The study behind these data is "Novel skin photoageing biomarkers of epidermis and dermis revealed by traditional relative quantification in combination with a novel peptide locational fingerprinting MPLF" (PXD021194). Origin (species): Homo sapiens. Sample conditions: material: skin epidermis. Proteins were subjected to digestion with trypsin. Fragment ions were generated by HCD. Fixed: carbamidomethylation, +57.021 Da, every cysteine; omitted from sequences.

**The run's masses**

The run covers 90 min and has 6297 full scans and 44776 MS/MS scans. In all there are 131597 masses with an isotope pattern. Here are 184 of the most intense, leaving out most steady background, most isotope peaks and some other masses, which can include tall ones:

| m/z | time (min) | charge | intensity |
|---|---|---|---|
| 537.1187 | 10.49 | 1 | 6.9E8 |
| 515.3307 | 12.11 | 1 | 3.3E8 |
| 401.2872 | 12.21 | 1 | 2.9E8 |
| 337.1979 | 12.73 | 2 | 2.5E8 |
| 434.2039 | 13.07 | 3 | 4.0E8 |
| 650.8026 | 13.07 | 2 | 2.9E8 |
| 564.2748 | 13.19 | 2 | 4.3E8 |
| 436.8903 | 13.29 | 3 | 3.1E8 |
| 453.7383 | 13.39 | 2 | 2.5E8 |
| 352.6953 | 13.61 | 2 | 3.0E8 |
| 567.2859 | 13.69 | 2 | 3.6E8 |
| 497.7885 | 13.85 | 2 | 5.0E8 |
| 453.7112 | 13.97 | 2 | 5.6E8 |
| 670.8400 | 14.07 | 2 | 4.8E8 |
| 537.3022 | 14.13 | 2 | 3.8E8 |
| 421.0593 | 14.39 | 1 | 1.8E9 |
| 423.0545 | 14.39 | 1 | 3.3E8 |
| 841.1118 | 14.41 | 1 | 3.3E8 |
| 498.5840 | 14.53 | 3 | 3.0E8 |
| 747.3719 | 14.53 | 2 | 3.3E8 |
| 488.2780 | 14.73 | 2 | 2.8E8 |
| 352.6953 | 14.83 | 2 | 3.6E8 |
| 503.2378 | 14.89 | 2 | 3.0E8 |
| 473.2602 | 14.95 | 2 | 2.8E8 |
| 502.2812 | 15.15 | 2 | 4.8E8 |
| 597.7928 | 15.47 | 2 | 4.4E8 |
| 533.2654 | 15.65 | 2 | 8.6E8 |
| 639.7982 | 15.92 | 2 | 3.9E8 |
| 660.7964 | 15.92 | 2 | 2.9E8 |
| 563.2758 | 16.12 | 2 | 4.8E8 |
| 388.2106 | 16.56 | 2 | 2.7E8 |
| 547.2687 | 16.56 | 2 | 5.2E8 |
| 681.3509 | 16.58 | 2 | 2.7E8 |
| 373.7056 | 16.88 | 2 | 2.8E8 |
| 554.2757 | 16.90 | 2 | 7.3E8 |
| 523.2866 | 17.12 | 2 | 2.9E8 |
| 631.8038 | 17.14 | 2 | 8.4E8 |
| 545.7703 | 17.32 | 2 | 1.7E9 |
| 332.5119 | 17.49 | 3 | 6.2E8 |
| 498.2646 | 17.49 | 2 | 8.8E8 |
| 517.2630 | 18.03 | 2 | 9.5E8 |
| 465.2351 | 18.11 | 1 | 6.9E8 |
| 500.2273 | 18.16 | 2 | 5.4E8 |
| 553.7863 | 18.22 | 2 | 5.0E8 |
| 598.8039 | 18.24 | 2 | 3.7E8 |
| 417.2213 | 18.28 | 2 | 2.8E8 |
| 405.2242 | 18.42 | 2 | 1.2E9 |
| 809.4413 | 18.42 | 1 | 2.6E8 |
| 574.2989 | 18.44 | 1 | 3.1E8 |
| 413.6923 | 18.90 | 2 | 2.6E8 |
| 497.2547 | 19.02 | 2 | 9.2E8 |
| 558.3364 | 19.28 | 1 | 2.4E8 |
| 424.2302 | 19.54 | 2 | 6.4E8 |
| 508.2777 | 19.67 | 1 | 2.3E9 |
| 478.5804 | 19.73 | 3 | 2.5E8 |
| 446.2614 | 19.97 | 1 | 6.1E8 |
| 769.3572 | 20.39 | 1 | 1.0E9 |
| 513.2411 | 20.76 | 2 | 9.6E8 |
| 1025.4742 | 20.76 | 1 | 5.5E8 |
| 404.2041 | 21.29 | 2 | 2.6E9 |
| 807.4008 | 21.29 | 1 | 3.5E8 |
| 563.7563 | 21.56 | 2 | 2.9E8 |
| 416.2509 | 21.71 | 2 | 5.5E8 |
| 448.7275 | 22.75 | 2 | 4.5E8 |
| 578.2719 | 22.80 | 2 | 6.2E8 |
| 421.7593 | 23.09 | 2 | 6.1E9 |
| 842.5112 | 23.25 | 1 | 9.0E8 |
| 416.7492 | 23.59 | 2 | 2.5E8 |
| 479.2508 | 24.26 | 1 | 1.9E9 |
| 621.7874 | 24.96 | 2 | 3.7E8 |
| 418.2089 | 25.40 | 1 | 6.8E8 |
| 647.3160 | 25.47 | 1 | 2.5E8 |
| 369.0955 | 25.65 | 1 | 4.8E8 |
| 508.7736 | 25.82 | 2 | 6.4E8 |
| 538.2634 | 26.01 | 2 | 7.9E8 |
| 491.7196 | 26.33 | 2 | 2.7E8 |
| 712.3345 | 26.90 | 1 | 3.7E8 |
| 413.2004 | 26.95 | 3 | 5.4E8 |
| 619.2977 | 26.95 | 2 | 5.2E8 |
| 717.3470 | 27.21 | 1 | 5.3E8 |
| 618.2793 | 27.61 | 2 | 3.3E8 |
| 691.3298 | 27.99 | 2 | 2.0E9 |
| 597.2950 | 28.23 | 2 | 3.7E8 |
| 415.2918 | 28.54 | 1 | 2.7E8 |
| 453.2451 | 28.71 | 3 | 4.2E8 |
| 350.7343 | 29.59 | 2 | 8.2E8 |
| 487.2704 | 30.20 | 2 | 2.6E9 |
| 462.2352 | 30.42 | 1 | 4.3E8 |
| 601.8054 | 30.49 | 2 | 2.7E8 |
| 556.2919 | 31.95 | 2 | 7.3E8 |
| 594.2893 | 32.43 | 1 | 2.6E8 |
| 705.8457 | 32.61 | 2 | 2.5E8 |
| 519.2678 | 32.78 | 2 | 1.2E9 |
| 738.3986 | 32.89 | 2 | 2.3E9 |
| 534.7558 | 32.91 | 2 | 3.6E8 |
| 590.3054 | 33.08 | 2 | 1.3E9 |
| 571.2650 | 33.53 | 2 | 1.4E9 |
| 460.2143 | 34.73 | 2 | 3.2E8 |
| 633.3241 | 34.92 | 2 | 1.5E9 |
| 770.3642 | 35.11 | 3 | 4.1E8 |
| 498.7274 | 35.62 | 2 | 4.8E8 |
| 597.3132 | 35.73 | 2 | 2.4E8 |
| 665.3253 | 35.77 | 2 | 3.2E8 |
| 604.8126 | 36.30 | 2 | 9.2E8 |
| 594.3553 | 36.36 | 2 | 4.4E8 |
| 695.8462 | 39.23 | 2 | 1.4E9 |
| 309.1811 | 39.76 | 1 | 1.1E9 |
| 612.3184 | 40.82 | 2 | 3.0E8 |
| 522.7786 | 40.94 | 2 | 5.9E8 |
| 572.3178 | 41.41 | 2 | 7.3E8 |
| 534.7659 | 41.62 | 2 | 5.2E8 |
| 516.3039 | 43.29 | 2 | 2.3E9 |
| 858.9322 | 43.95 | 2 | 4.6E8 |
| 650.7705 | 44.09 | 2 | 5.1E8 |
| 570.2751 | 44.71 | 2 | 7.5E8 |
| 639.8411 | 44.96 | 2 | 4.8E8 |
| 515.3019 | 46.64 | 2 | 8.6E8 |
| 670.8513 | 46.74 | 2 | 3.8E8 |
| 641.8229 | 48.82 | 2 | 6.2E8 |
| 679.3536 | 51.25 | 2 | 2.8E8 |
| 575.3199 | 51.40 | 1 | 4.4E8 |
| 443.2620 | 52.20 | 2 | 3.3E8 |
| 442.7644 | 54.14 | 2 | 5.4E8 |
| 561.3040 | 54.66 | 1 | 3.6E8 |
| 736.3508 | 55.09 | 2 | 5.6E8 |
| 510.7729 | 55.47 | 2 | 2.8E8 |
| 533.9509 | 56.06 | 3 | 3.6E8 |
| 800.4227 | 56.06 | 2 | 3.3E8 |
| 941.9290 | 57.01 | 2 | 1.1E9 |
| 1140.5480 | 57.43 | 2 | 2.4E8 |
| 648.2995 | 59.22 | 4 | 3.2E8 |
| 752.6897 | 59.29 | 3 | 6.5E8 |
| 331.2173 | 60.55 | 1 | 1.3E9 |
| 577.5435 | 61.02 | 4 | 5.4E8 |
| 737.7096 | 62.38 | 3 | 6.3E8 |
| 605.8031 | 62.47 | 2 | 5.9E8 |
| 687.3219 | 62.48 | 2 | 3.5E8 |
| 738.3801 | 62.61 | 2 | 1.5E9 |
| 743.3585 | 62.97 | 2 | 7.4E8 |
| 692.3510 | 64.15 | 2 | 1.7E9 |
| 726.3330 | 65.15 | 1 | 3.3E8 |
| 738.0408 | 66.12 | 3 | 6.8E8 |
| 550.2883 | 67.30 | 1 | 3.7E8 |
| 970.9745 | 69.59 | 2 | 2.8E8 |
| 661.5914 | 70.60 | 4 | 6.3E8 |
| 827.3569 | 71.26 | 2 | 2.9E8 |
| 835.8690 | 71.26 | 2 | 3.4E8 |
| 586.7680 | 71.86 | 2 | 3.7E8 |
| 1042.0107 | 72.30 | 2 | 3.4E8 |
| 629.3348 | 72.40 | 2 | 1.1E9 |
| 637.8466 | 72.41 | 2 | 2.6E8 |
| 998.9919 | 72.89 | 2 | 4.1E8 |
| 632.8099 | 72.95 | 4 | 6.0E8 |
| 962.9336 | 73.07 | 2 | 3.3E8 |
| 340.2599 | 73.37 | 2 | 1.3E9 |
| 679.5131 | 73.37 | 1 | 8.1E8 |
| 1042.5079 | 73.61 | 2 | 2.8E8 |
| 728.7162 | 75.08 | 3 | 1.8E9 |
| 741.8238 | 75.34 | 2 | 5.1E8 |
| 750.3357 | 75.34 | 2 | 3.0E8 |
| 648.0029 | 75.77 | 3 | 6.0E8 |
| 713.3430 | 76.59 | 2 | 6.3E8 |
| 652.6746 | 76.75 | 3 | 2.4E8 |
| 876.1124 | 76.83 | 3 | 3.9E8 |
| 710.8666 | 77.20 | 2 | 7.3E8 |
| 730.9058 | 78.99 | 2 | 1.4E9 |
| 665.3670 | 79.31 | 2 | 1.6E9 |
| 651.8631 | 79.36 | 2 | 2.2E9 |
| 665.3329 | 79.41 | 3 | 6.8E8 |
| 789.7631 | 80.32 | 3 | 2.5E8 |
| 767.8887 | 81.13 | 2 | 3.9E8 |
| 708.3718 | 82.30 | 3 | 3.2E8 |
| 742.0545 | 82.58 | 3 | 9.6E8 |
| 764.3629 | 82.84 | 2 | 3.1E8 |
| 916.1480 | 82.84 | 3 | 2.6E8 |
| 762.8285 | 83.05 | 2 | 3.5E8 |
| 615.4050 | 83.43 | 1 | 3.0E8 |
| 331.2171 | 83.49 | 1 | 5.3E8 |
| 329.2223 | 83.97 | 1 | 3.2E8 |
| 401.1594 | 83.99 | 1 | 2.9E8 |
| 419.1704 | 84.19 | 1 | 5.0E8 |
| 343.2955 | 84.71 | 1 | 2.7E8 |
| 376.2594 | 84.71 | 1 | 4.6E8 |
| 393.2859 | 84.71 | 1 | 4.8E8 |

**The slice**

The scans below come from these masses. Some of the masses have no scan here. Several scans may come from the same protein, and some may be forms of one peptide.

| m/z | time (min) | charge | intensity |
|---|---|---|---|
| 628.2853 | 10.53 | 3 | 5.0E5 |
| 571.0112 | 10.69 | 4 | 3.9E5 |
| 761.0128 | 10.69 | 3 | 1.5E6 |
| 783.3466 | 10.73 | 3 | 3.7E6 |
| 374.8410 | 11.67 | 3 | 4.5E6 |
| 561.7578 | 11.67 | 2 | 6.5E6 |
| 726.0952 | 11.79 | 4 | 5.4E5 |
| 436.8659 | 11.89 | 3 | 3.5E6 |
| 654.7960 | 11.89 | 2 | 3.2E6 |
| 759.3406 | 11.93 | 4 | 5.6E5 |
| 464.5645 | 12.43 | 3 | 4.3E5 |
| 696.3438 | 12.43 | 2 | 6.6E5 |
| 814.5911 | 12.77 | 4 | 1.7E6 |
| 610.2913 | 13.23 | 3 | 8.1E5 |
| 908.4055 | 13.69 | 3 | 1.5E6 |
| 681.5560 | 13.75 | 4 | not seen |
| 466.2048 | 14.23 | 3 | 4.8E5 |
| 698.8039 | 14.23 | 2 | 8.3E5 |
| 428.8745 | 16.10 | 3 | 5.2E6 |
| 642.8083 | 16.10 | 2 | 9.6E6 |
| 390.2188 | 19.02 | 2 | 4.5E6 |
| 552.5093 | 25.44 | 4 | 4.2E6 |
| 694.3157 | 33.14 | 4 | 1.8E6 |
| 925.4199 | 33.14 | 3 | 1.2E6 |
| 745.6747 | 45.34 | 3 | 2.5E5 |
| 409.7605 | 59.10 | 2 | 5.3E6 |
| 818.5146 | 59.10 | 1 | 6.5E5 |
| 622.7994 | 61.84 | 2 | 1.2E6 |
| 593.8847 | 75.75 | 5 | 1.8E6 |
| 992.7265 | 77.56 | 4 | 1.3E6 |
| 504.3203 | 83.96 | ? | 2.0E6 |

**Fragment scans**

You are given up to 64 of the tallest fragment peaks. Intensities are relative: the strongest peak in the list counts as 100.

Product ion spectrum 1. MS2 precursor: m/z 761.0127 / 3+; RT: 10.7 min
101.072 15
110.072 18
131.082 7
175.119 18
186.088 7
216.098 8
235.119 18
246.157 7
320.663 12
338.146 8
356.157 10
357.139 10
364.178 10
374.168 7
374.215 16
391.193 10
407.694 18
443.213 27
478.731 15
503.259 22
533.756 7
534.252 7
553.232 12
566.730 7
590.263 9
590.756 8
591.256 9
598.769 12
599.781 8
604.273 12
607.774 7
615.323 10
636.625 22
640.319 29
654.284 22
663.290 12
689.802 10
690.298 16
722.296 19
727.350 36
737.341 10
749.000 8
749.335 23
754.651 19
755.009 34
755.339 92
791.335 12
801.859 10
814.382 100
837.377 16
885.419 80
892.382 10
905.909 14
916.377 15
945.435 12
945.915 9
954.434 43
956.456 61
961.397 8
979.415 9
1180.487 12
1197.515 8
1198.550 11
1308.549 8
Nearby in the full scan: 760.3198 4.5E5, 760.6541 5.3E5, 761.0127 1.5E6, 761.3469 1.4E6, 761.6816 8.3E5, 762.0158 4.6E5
Leading candidate: QSGTPHAETSSGGQAASSHEQAR, 99%
Fragment annotation: a1+ (101.072), imm(H) (110.072), y1+ (175.119), GQ internal (186.088), b2+ (216.098), PH internal (235.119), y2+ (246.157), y5++ (320.663), HAE internal (338.146), b4-H2O+ (356.157), b4-NH3+ (357.139), y6++ (364.178), b4+ (374.168), y3+ (374.215), y7++ (407.694), y8++ (443.213), y9++ (478.731), y4+ (503.259), y10-H2O++ (533.756), y10-NH3++ (534.252), b6-H2O+ (590.263), b6-NH3+ (591.256), y12++ (599.781), y5+ (640.319), b14-H2O++ (654.284), b14++ (663.290), b15-H2O++ (689.802), b15-NH3++ (690.298), y6+ (727.350), y15++ (737.341), p-H2O+++ (755.009), p-NH3+++ (755.339), b8-NH3+ (791.335), y16++ (801.859), y7+ (814.382), y17++ (837.377), y8+ (885.419), b9-NH3+ (892.382), y18++ (905.909), y19-H2O++ (945.435), y19-NH3++ (945.915), y19++ (954.434), y9+ (956.456), b10-NH3+ (979.415), b13-NH3+ (1180.487), b13+ (1197.515), y12+ (1198.550), b14-NH3+ (1308.549)
Probably co-isolated: RQGSSVSQDSDSEGHSEDSER/3 at m/z 760.32, with y3+ (391.193), b6+ (615.323), y6+ (722.296), y8+ (916.377)

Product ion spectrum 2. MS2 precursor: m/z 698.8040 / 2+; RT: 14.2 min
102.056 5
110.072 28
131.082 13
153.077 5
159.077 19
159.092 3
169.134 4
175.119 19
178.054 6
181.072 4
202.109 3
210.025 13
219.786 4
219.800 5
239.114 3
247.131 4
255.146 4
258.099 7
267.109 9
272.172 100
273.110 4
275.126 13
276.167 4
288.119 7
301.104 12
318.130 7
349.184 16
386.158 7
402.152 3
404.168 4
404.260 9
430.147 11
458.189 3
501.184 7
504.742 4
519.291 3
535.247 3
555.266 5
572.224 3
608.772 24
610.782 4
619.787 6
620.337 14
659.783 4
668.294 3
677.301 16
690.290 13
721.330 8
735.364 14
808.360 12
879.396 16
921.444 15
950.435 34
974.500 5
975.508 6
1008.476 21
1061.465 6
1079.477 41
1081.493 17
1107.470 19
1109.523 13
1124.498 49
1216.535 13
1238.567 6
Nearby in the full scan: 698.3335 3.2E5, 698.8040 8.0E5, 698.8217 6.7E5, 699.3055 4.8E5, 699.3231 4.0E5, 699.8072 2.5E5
Leading candidate: [+43.0058]-HHEAASWADSSR, 85%; something else, 15%
Fragment annotation: imm(E) (102.056), imm(H) (110.072), a1+ (153.077), imm(W) (159.092), y1+ (175.119), b1+ (181.072), b2+ (318.130), y3+ (349.184), y5+ (535.247), y11++ (608.772), p-NH3++ (690.290), y6+ (721.330), y7+ (808.360), y8+ (879.396), y9+ (950.435), y10-H2O+ (1061.465), y10+ (1079.477), y11+ (1216.535)

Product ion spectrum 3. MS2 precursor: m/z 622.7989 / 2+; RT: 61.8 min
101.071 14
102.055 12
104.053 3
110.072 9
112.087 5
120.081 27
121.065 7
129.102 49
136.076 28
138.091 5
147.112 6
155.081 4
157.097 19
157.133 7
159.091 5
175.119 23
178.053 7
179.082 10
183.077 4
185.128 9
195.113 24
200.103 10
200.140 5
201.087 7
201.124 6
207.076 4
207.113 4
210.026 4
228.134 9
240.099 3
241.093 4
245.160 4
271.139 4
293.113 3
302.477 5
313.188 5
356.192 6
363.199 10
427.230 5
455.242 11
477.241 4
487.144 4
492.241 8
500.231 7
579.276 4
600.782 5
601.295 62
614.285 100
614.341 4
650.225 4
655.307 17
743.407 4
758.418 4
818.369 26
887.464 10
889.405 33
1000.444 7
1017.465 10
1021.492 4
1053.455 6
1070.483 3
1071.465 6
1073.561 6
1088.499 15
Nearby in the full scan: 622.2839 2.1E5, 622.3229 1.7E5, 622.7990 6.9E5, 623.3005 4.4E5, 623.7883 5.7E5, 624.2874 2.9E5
Leading candidate: [+43.0058]-LAQAYYESTR, 85%; something else, 15%
Fragment annotation: imm(Q) (101.071), imm(E) (102.055), imm(R-NH3) (112.087), a1+ (129.102), imm(Y) (136.076), b1+ (157.097), y1+ (175.119), AQ internal (200.103), a2+ (200.140), b2+ (228.134), AQA internal (271.139), YE internal (293.113), b3+ (356.192), y3+ (363.199), b4+ (427.230), y4+ (492.241), y8-H2O++ (500.231), p-NH3++ (614.285), y5+ (655.307), y6+ (818.369), y7+ (889.405), y8-NH3+ (1000.444), y8+ (1017.465), b9-NH3+ (1053.455), b9+ (1070.483), y9-NH3+ (1071.465), y9+ (1088.499)

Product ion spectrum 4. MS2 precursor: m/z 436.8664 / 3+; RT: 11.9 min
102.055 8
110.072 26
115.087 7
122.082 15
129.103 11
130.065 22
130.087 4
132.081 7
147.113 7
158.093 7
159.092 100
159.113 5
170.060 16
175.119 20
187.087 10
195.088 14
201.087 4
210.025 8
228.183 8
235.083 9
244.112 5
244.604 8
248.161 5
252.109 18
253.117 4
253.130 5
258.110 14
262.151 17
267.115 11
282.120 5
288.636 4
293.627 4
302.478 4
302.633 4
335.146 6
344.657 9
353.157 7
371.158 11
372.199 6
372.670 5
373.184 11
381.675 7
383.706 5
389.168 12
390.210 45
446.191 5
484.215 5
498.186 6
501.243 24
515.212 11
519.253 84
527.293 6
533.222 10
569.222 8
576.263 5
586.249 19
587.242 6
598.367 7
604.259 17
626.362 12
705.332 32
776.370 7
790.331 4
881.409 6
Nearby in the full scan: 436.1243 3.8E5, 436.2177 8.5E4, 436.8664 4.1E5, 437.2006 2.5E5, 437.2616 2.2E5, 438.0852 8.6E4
Leading candidate: NHHGSAWEQSR, 99%
Fragment annotation: imm(E) (102.055), imm(H) (110.072), y1-NH3+ (158.093), imm(W) (159.092), y1+ (175.119), b3++ (195.088), b2-NH3+ (235.083), b2+ (252.109), b5-H2O++ (258.110), y2+ (262.151), b5++ (267.115), HGS internal (282.120), b6-H2O++ (293.627), b6++ (302.633), y5-NH3++ (344.657), HGSA internal (353.157), b3-H2O+ (371.158), y3-H2O+ (372.199), y3-NH3+ (373.184), b3+ (389.168), y3+ (390.210), b4+ (446.191), y4-H2O+ (501.243), b5-H2O+ (515.212), y4+ (519.253), b5+ (533.222), a6+ (576.263), b6-H2O+ (586.249), b6+ (604.259), y5+ (705.332), y6+ (776.370), b7+ (790.331)

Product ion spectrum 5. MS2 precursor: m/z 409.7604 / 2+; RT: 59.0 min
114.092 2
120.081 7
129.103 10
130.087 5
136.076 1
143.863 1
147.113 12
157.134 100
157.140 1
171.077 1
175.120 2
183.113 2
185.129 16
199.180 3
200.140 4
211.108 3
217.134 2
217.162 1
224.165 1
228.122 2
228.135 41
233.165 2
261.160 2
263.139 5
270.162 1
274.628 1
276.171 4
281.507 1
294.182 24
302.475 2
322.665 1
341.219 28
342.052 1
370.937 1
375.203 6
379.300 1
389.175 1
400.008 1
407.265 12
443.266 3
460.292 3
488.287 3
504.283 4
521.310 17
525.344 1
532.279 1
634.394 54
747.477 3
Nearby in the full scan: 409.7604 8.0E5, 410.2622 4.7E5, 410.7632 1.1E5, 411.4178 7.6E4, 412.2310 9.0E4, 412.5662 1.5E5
Leading candidate: AIINLFK, 99%
Fragment annotation: imm(F) (120.081), y1-H2O+ (129.103), y1-NH3+ (130.087), y1+ (147.113), a2+ (157.134), b2+ (185.129), IN-CO internal (200.140), IN internal (228.135), y4++ (261.160), y2-H2O+ (276.171), y2+ (294.182), IIN internal (341.219), NLF internal (375.203), y3+ (407.265), INLF internal (488.287), y4-NH3+ (504.283), y4+ (521.310), b5+ (525.344), y5+ (634.394), y6+ (747.477)

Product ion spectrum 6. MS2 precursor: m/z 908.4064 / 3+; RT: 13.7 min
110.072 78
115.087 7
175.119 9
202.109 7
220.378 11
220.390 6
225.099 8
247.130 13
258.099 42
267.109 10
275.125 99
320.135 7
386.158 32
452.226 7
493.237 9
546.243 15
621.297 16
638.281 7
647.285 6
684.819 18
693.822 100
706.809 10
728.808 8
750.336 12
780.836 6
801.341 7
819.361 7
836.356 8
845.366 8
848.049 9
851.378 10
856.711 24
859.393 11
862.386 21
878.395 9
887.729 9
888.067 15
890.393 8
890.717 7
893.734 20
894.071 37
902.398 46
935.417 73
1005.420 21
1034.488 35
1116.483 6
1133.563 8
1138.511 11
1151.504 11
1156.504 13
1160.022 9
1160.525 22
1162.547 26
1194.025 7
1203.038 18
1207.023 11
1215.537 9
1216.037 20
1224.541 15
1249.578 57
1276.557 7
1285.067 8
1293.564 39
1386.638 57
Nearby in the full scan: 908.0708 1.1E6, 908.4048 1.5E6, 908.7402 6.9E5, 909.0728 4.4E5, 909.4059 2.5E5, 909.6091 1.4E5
Leading candidate: HHEAASWADSSRHSQ[+0.9840]VGQEQSSGSR picked at isotope +1, 85%; something else, 15%
Fragment annotation: imm(H) (110.072), y1+ (175.119), HS internal (225.099), a2+ (247.130), HE internal (267.109), b2+ (275.125), b3-H2O+ (386.158), y5+ (493.237), b5+ (546.243), y6+ (621.297), y7+ (750.336), b7-H2O+ (801.341), b7+ (819.361), b15-NH3++ (836.356), y16++ (859.393), y24+++ (862.386), y8+ (878.395), b8+ (890.393), p-NH3+++ (902.398), y9+ (935.417), b9+ (1005.420), y10+ (1034.488), y22-NH3++ (1151.504), y22++ (1160.022), y22++ M+1 (1160.525), y23-H2O++ (1215.537), y23-NH3++ (1216.037), y23++ (1224.541)

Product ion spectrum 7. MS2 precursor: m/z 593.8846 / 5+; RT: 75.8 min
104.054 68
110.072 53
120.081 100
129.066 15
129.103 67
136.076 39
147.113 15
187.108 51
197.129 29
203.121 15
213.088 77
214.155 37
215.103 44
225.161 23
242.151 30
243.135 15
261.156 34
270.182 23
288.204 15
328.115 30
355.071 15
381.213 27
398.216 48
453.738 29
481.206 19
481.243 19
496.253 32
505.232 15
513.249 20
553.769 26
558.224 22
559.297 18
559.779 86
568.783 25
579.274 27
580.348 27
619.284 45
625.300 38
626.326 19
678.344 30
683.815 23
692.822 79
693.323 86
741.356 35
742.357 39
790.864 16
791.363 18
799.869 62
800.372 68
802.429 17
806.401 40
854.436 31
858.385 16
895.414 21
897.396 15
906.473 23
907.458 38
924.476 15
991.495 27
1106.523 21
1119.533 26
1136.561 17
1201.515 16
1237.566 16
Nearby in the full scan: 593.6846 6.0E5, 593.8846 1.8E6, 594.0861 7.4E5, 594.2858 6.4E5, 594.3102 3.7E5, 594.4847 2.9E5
Leading candidate: QILKNPDDPDMVDVFMDHLDIDHNK picked at isotope +1, 99%
Fragment annotation: imm(M) (104.054), imm(H) (110.072), imm(F) (120.081), y1-H2O+ (129.103), y1+ (147.113), VD-CO internal (187.108), PD internal (213.088), a2+ (214.155), VD internal (215.103), b2+ (242.151), y2+ (261.156), PDD internal (328.115), y3+ (398.216), b8-H2O++ (453.738), DHLD internal (481.206), y8++ (496.253), y9++ (553.769), PDMVD internal (558.224), b10-H2O++ (559.779), b10++ (568.783), b5-NH3+ (580.348), y10++ (619.284), b11-H2O++ (625.300), y5+ (626.326), y11-H2O++ (683.815), y11++ (692.822), y11++ M+1 (693.323), y6+ (741.356), y12++ (742.357), y13-H2O++ (790.864), y13-NH3++ (791.363), y13++ (799.869), y13++ M+1 (800.372), y7+ (854.436), b8-H2O+ (906.473), b8-NH3+ (907.458), b8+ (924.476), y8+ (991.495), y9+ (1106.523), b10-NH3+ (1119.533), b10+ (1136.561), y10+ (1237.566)

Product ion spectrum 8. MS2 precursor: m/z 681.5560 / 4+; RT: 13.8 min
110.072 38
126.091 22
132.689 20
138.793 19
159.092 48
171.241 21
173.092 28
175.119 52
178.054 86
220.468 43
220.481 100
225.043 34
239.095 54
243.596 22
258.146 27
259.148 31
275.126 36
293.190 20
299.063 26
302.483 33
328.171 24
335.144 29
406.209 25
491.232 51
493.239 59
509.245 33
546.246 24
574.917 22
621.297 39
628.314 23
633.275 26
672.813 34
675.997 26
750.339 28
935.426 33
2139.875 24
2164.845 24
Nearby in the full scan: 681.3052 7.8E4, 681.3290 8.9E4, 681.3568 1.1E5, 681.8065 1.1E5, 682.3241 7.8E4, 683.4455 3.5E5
Leading candidate: HHEAASWADSSRHSQ[+0.9840]VGQEQSSGSR picked at isotope +1, 85%; something else, 15%
Fragment annotation: imm(H) (110.072), imm(W) (159.092), y1+ (175.119), b2+ (275.126), y4+ (406.209), y5+ (493.239), b5+ (546.246), y6+ (621.297), b6+ (633.275), y7+ (750.339), y9+ (935.426)

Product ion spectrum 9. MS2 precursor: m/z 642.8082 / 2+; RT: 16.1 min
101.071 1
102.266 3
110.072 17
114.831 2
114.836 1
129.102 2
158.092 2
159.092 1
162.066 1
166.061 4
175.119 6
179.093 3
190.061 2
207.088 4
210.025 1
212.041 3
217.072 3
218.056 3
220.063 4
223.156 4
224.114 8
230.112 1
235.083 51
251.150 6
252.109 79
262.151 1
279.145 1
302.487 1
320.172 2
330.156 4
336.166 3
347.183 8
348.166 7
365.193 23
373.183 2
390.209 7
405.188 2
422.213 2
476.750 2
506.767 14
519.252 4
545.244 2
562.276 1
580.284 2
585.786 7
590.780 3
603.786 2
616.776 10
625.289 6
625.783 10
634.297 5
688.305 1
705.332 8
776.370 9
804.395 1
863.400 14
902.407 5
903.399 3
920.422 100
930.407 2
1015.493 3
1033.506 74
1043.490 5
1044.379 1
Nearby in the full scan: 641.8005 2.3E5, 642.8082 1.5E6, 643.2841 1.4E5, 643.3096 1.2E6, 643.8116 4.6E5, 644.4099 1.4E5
Leading candidate: NHLGSAWEQSR, 99%
Fragment annotation: imm(Q) (101.071), imm(H) (110.072), y1-NH3+ (158.092), imm(W) (159.092), y1+ (175.119), HL-CO internal (223.156), a2+ (224.114), b2-NH3+ (235.083), HL internal (251.150), b2+ (252.109), y2+ (262.151), b3-H2O+ (347.183), b3-NH3+ (348.166), b3+ (365.193), y3-NH3+ (373.183), y3+ (390.209), b4-NH3+ (405.188), b4+ (422.213), y4+ (519.252), b6-H2O+ (562.276), b6+ (580.284), y10++ (585.786), p-NH3++ (634.297), y5-NH3+ (688.305), y5+ (705.332), y6+ (776.370), y7+ (863.400), y8-H2O+ (902.407), y8-NH3+ (903.399), y8+ (920.422), y9-H2O+ (1015.493), y9+ (1033.506)

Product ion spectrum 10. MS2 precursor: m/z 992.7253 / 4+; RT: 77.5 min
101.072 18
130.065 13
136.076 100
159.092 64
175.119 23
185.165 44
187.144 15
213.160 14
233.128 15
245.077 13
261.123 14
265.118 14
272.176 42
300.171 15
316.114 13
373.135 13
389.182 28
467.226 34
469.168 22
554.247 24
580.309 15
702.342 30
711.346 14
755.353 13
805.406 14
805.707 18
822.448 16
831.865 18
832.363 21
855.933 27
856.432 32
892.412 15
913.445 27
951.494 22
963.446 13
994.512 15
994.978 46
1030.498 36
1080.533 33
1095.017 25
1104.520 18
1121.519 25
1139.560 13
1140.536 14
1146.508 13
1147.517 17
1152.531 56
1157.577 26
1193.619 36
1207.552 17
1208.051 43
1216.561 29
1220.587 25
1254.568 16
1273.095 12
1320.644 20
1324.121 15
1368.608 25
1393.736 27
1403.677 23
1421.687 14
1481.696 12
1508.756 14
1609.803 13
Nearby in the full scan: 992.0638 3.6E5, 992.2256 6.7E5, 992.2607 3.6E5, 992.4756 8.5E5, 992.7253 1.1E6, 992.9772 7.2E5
Leading candidate: WIQSGHIATYYTIQDEAYDTTDSLLEENKIYER picked at isotope +2, 99%
Fragment annotation: imm(Q) (101.072), imm(Y) (136.076), imm(W) (159.092), y1+ (175.119), DE internal (245.077), TY internal (265.118), a2+ (272.176), b2+ (300.171), DEA internal (316.114), QDE internal (373.135), y3+ (467.226), y4+ (580.309), b12-H2O++ (702.342), b12++ (711.346), y13++ (805.406), y6+ (822.448), y14++ (855.933), y14++ M+1 (856.432), y15++ (913.445), y7+ (951.494), b9+ (994.512), y16++ (994.978), y17++ (1030.498), y8+ (1080.533), y18++ (1095.017), b10-H2O+ (1139.560), y19++ (1152.531), b10+ (1157.577), y9+ (1193.619), y20-H2O++ (1207.552), y20-NH3++ (1208.051), y20++ (1216.561), y21++ (1273.095), b11+ (1320.644), y11+ (1393.736), b12-H2O+ (1403.677), b12+ (1421.687), y12+ (1508.756), y13+ (1609.803)

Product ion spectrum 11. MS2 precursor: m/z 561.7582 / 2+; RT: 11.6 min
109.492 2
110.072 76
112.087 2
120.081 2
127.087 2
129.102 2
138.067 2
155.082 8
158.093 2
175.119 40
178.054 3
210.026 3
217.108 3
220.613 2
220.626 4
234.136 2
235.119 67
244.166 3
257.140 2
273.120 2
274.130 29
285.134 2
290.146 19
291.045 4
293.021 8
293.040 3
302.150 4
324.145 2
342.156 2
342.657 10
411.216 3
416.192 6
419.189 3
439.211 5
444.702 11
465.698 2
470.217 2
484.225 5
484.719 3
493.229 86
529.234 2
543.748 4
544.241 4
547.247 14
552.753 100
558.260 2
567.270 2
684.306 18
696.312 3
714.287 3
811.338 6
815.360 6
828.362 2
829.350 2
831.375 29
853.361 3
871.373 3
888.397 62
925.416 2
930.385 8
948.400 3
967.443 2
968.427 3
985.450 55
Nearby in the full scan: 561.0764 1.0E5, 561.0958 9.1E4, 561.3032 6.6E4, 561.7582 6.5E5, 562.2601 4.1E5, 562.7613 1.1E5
Leading candidate: HPGFHQEDR, 99%
Fragment annotation: imm(H) (110.072), imm(R-NH3) (112.087), imm(F) (120.081), PG-CO internal (127.087), PG internal (155.082), y1-NH3+ (158.093), y1+ (175.119), b2-H2O+ (217.108), b2+ (235.119), FH-CO internal (257.140), y2-NH3+ (273.120), y4++ (274.130), FH internal (285.134), y2+ (290.146), PGF internal (302.150), GFH internal (342.156), y5++ (342.657), a4+ (411.216), y6++ (416.192), y3+ (419.189), b4+ (439.211), y7++ (444.702), b8-H2O++ (465.698), GFHQ internal (470.217), y8-H2O++ (484.225), y8-NH3++ (484.719), y8++ (493.229), y4-H2O+ (529.234), y4+ (547.247), p-H2O++ (552.753), b5-H2O+ (558.260), PGFHQ internal (567.270), y5+ (684.306), PGFHQE internal (696.312), b7-H2O+ (815.360), y6+ (831.375), y7-NH3+ (871.373), y7+ (888.397), b8-H2O+ (930.385), b8+ (948.400), y8-H2O+ (967.443), y8-NH3+ (968.427), y8+ (985.450)

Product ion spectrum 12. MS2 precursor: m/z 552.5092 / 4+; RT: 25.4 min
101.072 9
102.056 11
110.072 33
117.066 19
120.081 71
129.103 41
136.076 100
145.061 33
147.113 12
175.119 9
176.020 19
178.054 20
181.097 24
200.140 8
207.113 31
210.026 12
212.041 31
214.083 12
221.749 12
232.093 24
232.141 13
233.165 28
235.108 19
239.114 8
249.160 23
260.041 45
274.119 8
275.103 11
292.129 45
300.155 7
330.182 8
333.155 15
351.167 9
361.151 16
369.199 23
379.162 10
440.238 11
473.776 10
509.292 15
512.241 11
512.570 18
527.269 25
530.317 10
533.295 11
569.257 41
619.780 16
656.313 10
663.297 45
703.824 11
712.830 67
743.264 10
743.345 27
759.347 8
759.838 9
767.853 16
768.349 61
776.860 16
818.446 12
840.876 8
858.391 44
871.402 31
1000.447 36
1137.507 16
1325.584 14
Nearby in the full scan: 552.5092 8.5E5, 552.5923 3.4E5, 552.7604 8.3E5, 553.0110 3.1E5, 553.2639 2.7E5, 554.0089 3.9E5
Leading candidate: SGSFIYQVSTHEQSESAHGR, 50%; SGSFLYQVSTHEQSESAHGR, 50%
Leucine and isoleucine cannot be told apart here.
Fragment annotation, taking the likeliest candidate: imm(Q) (101.072), imm(E) (102.056), imm(H) (110.072), a2+ (117.066), imm(F) (120.081), imm(Y) (136.076), b2+ (145.061), y1+ (175.119), SF-CO internal (207.113), b3-H2O+ (214.083), b3+ (232.093), y2+ (232.141), SF internal (235.108), TH internal (239.114), YQ internal (292.129), a4+ (351.167), b4-H2O+ (361.151), y3+ (369.199), b4+ (379.162), y4+ (440.238), y5+ (527.269), y10++ (569.257), y11++ (619.780), y6+ (656.313), y12++ (663.297), y13-H2O++ (703.824), y13++ (712.830), y7+ (743.345), b14-NH3++ (767.853), y14-NH3++ (768.349), y14++ (776.860), b15++ (840.876), y15++ (858.391), y8+ (871.402), y9+ (1000.447), y10+ (1137.507), y12+ (1325.584)

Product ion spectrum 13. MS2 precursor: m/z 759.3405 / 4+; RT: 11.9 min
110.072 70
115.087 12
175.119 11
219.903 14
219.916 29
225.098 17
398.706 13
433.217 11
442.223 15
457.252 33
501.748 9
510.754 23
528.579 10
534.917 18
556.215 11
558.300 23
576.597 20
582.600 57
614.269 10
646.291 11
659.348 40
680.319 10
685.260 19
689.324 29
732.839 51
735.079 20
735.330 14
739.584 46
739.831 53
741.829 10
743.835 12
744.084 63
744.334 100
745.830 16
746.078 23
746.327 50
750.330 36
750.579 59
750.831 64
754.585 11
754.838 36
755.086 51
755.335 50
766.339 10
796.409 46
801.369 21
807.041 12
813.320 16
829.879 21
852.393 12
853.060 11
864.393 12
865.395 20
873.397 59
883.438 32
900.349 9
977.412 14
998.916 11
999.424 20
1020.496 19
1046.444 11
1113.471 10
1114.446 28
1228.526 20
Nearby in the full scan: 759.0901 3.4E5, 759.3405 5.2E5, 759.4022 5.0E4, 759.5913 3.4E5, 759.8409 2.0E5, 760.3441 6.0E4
Leading candidate: Q[+0.9840]GSYHEQSVDRSGHSGYHHSHTTPQGR picked at isotope +1, 80%; QGSYHEQ[+0.9840]SVDRSGHSGYHHSHTTPQGR picked at isotope +1, 10%
Fragment annotation, taking the likeliest candidate: imm(H) (110.072), y1+ (175.119), HS internal (225.098), y7++ (398.706), y8-H2O++ (433.217), y8++ (442.223), y4+ (457.252), y9-H2O++ (501.748), y9++ (510.754), b5-H2O+ (556.215), y5+ (558.300), y16+++ (582.600), y6+ (659.348), y12-H2O++ (680.319), b6-H2O+ (685.260), y12++ (689.324), y13++ (732.839), p-H2O++++ (754.585), p-NH3++++ (754.838), p-NH3++++ M+1 (755.086), p-NH3++++ M+2 (755.335), y7+ (796.409), y14++ (801.369), b7-H2O+ (813.320), y15++ (829.879), y16-H2O++ (864.393), y16++ (873.397), y8+ (883.438), b8-H2O+ (900.349), b18-NH3++ (998.916), b9-H2O+ (999.424), y9+ (1020.496), b10-H2O+ (1114.446)

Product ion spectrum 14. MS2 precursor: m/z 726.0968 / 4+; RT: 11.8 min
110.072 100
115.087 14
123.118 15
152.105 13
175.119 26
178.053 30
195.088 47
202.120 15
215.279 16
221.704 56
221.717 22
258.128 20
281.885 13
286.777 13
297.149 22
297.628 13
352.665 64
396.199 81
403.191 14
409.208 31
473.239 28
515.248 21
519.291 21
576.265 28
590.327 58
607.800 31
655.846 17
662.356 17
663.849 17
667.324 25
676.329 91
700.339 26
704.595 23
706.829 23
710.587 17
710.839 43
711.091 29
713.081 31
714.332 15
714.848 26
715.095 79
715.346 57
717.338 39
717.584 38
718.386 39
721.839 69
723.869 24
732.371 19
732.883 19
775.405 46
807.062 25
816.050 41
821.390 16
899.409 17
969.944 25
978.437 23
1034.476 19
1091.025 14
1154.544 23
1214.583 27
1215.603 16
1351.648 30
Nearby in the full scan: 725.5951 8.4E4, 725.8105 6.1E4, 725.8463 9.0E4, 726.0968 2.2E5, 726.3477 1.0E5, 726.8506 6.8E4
Leading candidate: HGSRHQ[+0.9840]LQSADSSRHSGTGHGQASSAVR picked at isotope +2, 85%; something else, 15%
Fragment annotation: imm(H) (110.072), y1+ (175.119), b2+ (195.088), b6++ (352.665), b7++ (409.208), b8++ (473.239), y5+ (519.291), y6+ (590.327), y13++ (607.800), y14-H2O++ (667.324), y14++ (676.329), y7+ (718.386), y8+ (775.405), y24+++ (821.390), y23-NH3++ (1154.544), y13+ (1214.583), y14+ (1351.648)

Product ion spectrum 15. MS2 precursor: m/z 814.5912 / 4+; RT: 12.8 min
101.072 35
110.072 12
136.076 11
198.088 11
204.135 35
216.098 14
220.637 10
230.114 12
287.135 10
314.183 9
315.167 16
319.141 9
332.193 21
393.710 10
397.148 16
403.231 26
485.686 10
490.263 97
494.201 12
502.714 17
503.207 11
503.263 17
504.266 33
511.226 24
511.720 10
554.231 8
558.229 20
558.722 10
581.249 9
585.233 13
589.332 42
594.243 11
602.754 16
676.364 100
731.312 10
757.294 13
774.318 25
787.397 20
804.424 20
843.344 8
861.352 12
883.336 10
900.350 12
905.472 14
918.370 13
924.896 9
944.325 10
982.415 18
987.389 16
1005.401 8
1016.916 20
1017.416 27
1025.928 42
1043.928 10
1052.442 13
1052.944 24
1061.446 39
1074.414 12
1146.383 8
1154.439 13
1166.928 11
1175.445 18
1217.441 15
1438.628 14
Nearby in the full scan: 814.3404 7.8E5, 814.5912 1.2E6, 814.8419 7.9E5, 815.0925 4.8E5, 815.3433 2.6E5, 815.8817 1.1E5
Leading candidate: DSGHRGYSGSQ[+0.9840]ASDSEGHSEDSDTQSVSAQGK picked at isotope +1, 90%
Fragment annotation: imm(Q) (101.072), imm(H) (110.072), imm(Y) (136.076), QS-H2O internal (198.088), y2+ (204.135), QS internal (216.098), TQ internal (230.114), SAQ internal (287.135), y3-H2O+ (314.183), y3-NH3+ (315.167), y3+ (332.193), y8-H2O++ (393.710), b4+ (397.148), y4+ (403.231), y5+ (490.263), b10-NH3++ (494.201), b10++ (502.714), b11-H2O++ (558.229), b11-NH3++ (558.722), y6+ (589.332), b12-NH3++ (594.243), b12++ (602.754), y7+ (676.364), y8-NH3+ (787.397), y8+ (804.424), b8-NH3+ (843.344), y9+ (905.472), y18++ (924.896), y19++ (982.415), b10-NH3+ (987.389), y20-NH3++ (1017.416), y20++ (1025.928), y21-H2O++ (1052.442), y21-H2O++ M+1 (1052.944), y21++ (1061.446), b21++ (1074.414), b23-NH3++ (1166.928), b23++ (1175.445), y14+ (1438.628)

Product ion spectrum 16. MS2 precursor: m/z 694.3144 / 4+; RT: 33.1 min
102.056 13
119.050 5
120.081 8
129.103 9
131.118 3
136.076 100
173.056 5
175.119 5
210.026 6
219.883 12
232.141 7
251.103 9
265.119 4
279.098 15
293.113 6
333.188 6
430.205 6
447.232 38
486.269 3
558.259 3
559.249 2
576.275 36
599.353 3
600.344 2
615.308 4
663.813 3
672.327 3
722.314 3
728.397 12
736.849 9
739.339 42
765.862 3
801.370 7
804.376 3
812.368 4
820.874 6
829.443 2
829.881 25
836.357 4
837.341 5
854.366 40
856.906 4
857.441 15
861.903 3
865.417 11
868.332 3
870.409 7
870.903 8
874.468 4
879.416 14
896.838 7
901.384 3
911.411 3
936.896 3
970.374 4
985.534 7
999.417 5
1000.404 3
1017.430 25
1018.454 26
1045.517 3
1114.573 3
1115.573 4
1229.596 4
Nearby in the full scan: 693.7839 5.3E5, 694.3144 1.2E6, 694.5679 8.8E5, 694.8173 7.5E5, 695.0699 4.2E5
Leading candidate: LSERLEEKEDNEEGVYDYENTGR, 99%
Fragment annotation: imm(E) (102.056), imm(Y) (136.076), y1+ (175.119), y2+ (232.141), YD-CO internal (251.103), YE-CO internal (265.119), YD internal (279.098), YE internal (293.113), y3+ (333.188), y4-NH3+ (430.205), y4+ (447.232), b4+ (486.269), y5-H2O+ (558.259), y5-NH3+ (559.249), y5+ (576.275), b5+ (599.353), b10++ (615.308), b11-NH3++ (663.813), b11++ (672.327), y6-NH3+ (722.314), b6+ (728.397), b12++ (736.849), y6+ (739.339), b13++ (801.370), b14-H2O++ (820.874), a7+ (829.443), b14++ (829.881), y7-H2O+ (836.357), y7-NH3+ (837.341), y7+ (854.366), b7+ (857.441), b15-H2O++ (870.409), b15-NH3++ (870.903), b15++ (879.416), b8+ (985.534), y8-H2O+ (999.417), y8-NH3+ (1000.404), y8+ (1017.430), b17++ (1018.454), b9+ (1114.573), b9+ M+1 (1115.573), b10+ (1229.596)

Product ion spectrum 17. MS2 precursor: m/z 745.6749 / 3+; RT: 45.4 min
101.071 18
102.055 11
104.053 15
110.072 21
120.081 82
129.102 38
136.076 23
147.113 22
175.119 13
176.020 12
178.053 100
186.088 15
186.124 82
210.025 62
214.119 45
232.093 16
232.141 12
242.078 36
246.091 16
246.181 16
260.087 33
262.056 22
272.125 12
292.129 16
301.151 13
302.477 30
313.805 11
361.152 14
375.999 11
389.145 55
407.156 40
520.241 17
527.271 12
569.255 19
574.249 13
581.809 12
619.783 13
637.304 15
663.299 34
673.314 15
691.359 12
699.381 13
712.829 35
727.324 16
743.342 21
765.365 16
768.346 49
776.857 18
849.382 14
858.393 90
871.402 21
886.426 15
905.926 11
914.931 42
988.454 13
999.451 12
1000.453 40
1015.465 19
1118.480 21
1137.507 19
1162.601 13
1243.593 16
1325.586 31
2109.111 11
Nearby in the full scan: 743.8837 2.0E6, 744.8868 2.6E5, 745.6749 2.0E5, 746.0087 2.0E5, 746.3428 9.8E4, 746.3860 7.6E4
Leading candidate: [+27.9949]-SGSFIYQVSTHEQSESAHGR, 45%; [+27.9949]-SGSFLYQVSTHEQSESAHGR, 45%; something else, 10%
Leucine and isoleucine cannot be told apart here.
Fragment annotation, taking the likeliest candidate: imm(Q) (101.071), imm(E) (102.055), imm(H) (110.072), imm(F) (120.081), imm(Y) (136.076), y1+ (175.119), a3+ (232.093), y2+ (232.141), b3-H2O+ (242.078), b3+ (260.087), YQ internal (292.129), b4-H2O+ (389.145), b4+ (407.156), b5+ (520.241), y5+ (527.271), y10++ (569.255), y11++ (619.783), y12++ (663.299), y13++ (712.829), y7+ (743.342), y14-NH3++ (768.346), y14++ (776.857), y15-H2O++ (849.382), y15++ (858.393), y8+ (871.402), y16-H2O++ (905.926), y16++ (914.931), y9+ (1000.453), y10+ (1137.507), y12+ (1325.586)

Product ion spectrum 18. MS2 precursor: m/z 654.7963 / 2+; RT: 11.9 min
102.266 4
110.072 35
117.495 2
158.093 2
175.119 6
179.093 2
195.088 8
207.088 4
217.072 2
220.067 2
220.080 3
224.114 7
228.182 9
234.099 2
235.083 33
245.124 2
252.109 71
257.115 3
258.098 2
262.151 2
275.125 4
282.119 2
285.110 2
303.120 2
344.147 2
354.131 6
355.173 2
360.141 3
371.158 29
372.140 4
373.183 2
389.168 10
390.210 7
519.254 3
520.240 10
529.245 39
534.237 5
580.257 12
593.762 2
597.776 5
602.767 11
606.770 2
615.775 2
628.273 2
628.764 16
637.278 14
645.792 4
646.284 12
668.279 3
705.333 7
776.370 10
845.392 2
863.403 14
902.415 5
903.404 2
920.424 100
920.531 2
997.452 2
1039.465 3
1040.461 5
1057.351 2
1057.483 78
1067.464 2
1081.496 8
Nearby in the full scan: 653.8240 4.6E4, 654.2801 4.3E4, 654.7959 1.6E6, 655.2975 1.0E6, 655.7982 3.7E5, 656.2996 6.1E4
The same neutral mass as scan 4, at another charge and at about the same time. Shared peaks include scan 4's b2+, b3+, y1+, y2+, y3+, y4+, y5+ and y6+.
Leading candidate: NHHGSAWEQSR, 99%
Fragment annotation: imm(H) (110.072), y1-NH3+ (158.093), y1+ (175.119), HG internal (195.088), a2+ (224.114), b2-H2O+ (234.099), b2-NH3+ (235.083), y2-NH3+ (245.124), b2+ (252.109), y2+ (262.151), HH internal (275.125), HGS internal (282.119), b3-H2O+ (371.158), b3-NH3+ (372.140), y3-NH3+ (373.183), b3+ (389.168), y3+ (390.210), y4+ (519.254), y9-H2O++ (520.240), y9++ (529.245), y10++ (597.776), p-H2O++ (645.792), p-NH3++ (646.284), y5+ (705.333), y6+ (776.370), y7-H2O+ (845.392), y7+ (863.403), y8-H2O+ (902.415), y8-NH3+ (903.404), y8+ (920.424), y9-H2O+ (1039.465), y9-NH3+ (1040.461), y9+ (1057.483)

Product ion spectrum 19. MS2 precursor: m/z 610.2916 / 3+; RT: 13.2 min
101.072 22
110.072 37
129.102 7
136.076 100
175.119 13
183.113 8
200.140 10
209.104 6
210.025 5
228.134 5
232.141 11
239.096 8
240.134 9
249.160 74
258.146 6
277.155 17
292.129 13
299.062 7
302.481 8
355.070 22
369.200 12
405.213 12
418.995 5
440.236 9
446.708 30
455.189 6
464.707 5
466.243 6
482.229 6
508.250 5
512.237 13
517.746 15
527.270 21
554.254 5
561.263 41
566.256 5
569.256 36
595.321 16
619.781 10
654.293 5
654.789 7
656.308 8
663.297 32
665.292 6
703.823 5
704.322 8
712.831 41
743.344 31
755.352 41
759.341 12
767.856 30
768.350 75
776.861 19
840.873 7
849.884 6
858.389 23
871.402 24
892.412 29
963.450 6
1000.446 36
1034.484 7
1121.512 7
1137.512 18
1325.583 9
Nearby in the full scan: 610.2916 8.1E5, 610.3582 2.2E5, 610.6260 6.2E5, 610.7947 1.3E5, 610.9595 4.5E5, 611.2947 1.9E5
Leading candidate: IYQVSTHEQSESAHGR, 50%; LYQVSTHEQSESAHGR, 50%
Leucine and isoleucine cannot be told apart here.
Fragment annotation, taking the likeliest candidate: imm(Q) (101.072), imm(H) (110.072), imm(Y) (136.076), y1+ (175.119), QV-CO internal (200.140), AH internal (209.104), QV internal (228.134), y2+ (232.141), a2+ (249.160), b2+ (277.155), YQ internal (292.129), y3+ (369.200), b3+ (405.213), y4+ (440.236), STHE internal (455.189), y5+ (527.270), y10++ (569.256), y11++ (619.781), y12-H2O++ (654.293), y12-NH3++ (654.789), y6+ (656.308), y12++ (663.297), y13-H2O++ (703.823), y13-NH3++ (704.322), y13++ (712.831), y7+ (743.344), y14-H2O++ (767.856), y14-NH3++ (768.350), y14++ (776.861), y15-NH3++ (849.884), y15++ (858.389), y8+ (871.402), y9+ (1000.446), y10+ (1137.512), y12+ (1325.583)

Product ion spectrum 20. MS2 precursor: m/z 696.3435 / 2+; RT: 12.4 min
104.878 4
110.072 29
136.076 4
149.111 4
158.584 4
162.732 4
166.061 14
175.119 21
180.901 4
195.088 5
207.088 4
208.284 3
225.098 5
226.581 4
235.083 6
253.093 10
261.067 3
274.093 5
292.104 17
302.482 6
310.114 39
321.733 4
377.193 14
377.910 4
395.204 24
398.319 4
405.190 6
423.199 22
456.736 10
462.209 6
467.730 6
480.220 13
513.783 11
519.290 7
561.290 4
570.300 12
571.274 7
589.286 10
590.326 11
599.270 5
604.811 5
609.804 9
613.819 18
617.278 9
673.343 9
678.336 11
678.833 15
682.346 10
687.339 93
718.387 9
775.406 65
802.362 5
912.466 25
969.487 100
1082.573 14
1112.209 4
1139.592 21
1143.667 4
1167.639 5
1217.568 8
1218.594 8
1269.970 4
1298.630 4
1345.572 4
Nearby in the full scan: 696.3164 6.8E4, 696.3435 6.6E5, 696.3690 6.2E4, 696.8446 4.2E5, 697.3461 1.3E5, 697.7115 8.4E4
Leading candidate: [+27.9949]-HSGIGHGQASSAVR, 90%
Fragment annotation: imm(H) (110.072), b1+ (166.061), y1+ (175.119), GH internal (195.088), a2+ (225.098), b2-H2O+ (235.083), b2+ (253.093), b3-H2O+ (292.104), b3+ (310.114), a4+ (395.204), b4-H2O+ (405.190), b4+ (423.199), y9++ (456.736), b5-H2O+ (462.209), b5+ (480.220), y5+ (519.290), y12-H2O++ (561.290), y12++ (570.300), a6+ (589.286), y6+ (590.326), b6-H2O+ (599.270), y13-H2O++ (604.811), y13++ (613.819), b6+ (617.278), p-H2O++ (687.339), y7+ (718.387), y8+ (775.406), b8+ (802.362), y9+ (912.466), y10+ (969.487), y11+ (1082.573), y12+ (1139.592), b13+ (1217.568)

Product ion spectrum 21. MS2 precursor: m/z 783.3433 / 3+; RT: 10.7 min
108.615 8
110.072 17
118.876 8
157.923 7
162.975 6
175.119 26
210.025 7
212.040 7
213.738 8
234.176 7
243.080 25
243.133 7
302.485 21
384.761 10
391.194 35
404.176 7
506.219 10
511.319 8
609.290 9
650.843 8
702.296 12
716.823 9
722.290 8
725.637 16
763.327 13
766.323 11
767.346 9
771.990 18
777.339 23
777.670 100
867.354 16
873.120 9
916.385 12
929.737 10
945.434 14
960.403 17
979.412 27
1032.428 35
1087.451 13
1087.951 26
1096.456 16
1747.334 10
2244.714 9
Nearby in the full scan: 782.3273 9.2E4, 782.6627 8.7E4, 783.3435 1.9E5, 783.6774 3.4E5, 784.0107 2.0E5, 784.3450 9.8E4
Leading candidate: RQGSSVSQDRDSEGHSEDSER, 99%
Fragment annotation: imm(H) (110.072), y1+ (175.119), y3+ (391.194), y4+ (506.219), y12++ (702.296), b13++ (716.823), y6+ (722.290), p-H2O+++ (777.339), p-NH3+++ (777.670), y15++ (867.354), y8+ (916.385), b9+ (945.434), y17++ (960.403), b18++ (979.412), y19++ (1032.428), b20++ (1087.451), y20-NH3++ (1087.951), y20++ (1096.456)

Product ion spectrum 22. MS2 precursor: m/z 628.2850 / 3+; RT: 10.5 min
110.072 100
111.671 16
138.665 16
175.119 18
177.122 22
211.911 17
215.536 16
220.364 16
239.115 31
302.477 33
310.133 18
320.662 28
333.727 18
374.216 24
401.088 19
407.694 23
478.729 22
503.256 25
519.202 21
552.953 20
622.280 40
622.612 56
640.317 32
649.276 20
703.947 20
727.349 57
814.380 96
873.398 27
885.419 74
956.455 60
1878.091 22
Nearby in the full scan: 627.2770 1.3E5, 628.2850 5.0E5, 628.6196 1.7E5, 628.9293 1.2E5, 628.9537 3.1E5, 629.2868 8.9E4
Leading candidate: HTQNSSSGQAASSHEQAR, 99%
Fragment annotation: imm(H) (110.072), y1+ (175.119), b2+ (239.115), y5++ (320.662), y3+ (374.216), y7++ (407.694), y9++ (478.729), y4+ (503.256), p-NH3+++ (622.612), y5+ (640.317), y6+ (727.349), y7+ (814.380), y17++ (873.398), y8+ (885.419), y9+ (956.455)

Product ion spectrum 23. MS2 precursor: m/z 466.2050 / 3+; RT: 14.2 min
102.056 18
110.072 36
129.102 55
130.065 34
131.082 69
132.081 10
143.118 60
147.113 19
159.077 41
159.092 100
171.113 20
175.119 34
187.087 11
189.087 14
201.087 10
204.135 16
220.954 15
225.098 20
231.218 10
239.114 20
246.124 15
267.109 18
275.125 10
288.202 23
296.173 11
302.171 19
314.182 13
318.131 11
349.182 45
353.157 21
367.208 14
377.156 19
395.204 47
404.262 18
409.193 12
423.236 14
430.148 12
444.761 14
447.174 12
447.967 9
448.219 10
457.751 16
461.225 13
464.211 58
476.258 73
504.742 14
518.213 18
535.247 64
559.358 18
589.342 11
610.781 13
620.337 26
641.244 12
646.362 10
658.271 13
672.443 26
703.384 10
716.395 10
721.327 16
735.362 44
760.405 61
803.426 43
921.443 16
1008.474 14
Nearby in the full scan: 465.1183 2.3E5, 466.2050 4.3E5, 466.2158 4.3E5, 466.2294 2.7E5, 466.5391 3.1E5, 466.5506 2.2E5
The same neutral mass as scan 2, in a different charge state and at about the same time. Recurring here: that scan's b2+, y1+, y3+, y5+ and y6+.
Leading candidate: [+43.0058]-HHEAASWADSSR, 70%; something else, 30%
Fragment annotation: imm(E) (102.056), imm(H) (110.072), imm(W) (159.092), y1+ (175.119), b2+ (318.131), y3+ (349.182), b3+ (447.174), y4+ (464.211), b4+ (518.213), y5+ (535.247), b6-H2O+ (658.271), y6+ (721.327)

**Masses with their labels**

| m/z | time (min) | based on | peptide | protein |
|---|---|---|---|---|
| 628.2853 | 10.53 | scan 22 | HTQNSSSGQAASSHEQAR | FLG |
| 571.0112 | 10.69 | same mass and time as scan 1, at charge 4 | QSGTPHAETSSGGQAASSHEQAR | FLG |
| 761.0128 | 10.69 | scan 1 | QSGTPHAETSSGGQAASSHEQAR | FLG |
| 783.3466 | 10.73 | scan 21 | RQGSSVSQDRDSEGHSEDSER | FLG |
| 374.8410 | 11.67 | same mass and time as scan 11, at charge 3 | HPGFHQEDR | FLG |
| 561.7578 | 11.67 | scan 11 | HPGFHQEDR | FLG |
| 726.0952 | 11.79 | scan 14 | HGSRHQ[+0.9840]LQSADSSRHSGTGHGQASSAVR picked at isotope +2 | FLG |
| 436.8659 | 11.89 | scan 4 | NHHGSAWEQSR | FLG |
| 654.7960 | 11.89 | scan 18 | NHHGSAWEQSR | FLG |
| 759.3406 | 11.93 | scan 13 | Q[+0.9840]GSYHEQSVDRSGHSGYHHSHTTPQGR picked at isotope +1 (uncertain) | FLG |
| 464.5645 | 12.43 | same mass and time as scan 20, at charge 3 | [+27.9949]-HSGIGHGQASSAVR | FLG |
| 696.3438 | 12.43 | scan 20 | [+27.9949]-HSGIGHGQASSAVR | FLG |
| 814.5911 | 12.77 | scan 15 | DSGHRGYSGSQ[+0.9840]ASDSEGHSEDSDTQSVSAQGK picked at isotope +1 | FLG |
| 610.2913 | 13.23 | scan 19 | IYQVSTHEQSESAHGR (I or L uncertain) | FLG |
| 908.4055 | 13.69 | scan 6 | HHEAASWADSSRHSQ[+0.9840]VGQEQSSGSR picked at isotope +1 | FLG |
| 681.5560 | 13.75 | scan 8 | HHEAASWADSSRHSQ[+0.9840]VGQEQSSGSR picked at isotope +1 | FLG |
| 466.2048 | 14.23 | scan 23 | [+43.0058]-HHEAASWADSSR (uncertain) | FLG, if the peptide is right |
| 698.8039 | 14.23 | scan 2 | [+43.0058]-HHEAASWADSSR | FLG |
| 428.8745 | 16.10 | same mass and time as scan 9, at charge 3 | NHLGSAWEQSR | FLG |
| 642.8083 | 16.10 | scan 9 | NHLGSAWEQSR | FLG |
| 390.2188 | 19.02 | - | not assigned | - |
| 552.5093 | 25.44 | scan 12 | SGSFIYQVSTHEQSESAHGR (I or L uncertain) | FLG |
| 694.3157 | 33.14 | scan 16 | LSERLEEKEDNEEGVYDYENTGR | FLG |
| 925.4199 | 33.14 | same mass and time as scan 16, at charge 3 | LSERLEEKEDNEEGVYDYENTGR | FLG |
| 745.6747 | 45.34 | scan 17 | [+27.9949]-SGSFIYQVSTHEQSESAHGR (I or L uncertain) | FLG |
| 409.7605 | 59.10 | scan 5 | AIINLFK | FLG |
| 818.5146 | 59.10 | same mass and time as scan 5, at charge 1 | AIINLFK | FLG |
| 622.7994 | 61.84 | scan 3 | [+43.0058]-LAQAYYESTR | FLG |
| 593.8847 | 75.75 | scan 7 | QILKNPDDPDMVDVFMDHLDIDHNK picked at isotope +1 | FLG |
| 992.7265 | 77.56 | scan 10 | WIQSGHIATYYTIQDEAYDTTDSLLEENKIYER picked at isotope +2 | FLG |
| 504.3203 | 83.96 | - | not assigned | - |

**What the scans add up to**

- Scans 1, 2, 3, 4, 5, 6, 7, 8, 9, 10, 11, 12, 13, 14, 15, 16, 17, 18, 19, 20, 21 and 22: 19 peptides of Filaggrin (FLG, P20930). These scans cover residues 10-16, 43-67, 81-90, 200-222, 227-259, 320-330, 684-701, 708-735, 1004-1026, 1114-1133, 1237-1261, 1308-1316, 1501-1527, 1589-1609, 1941-1951 and 2019-2064 of its 4061 residues. Scan 23 may belong here too.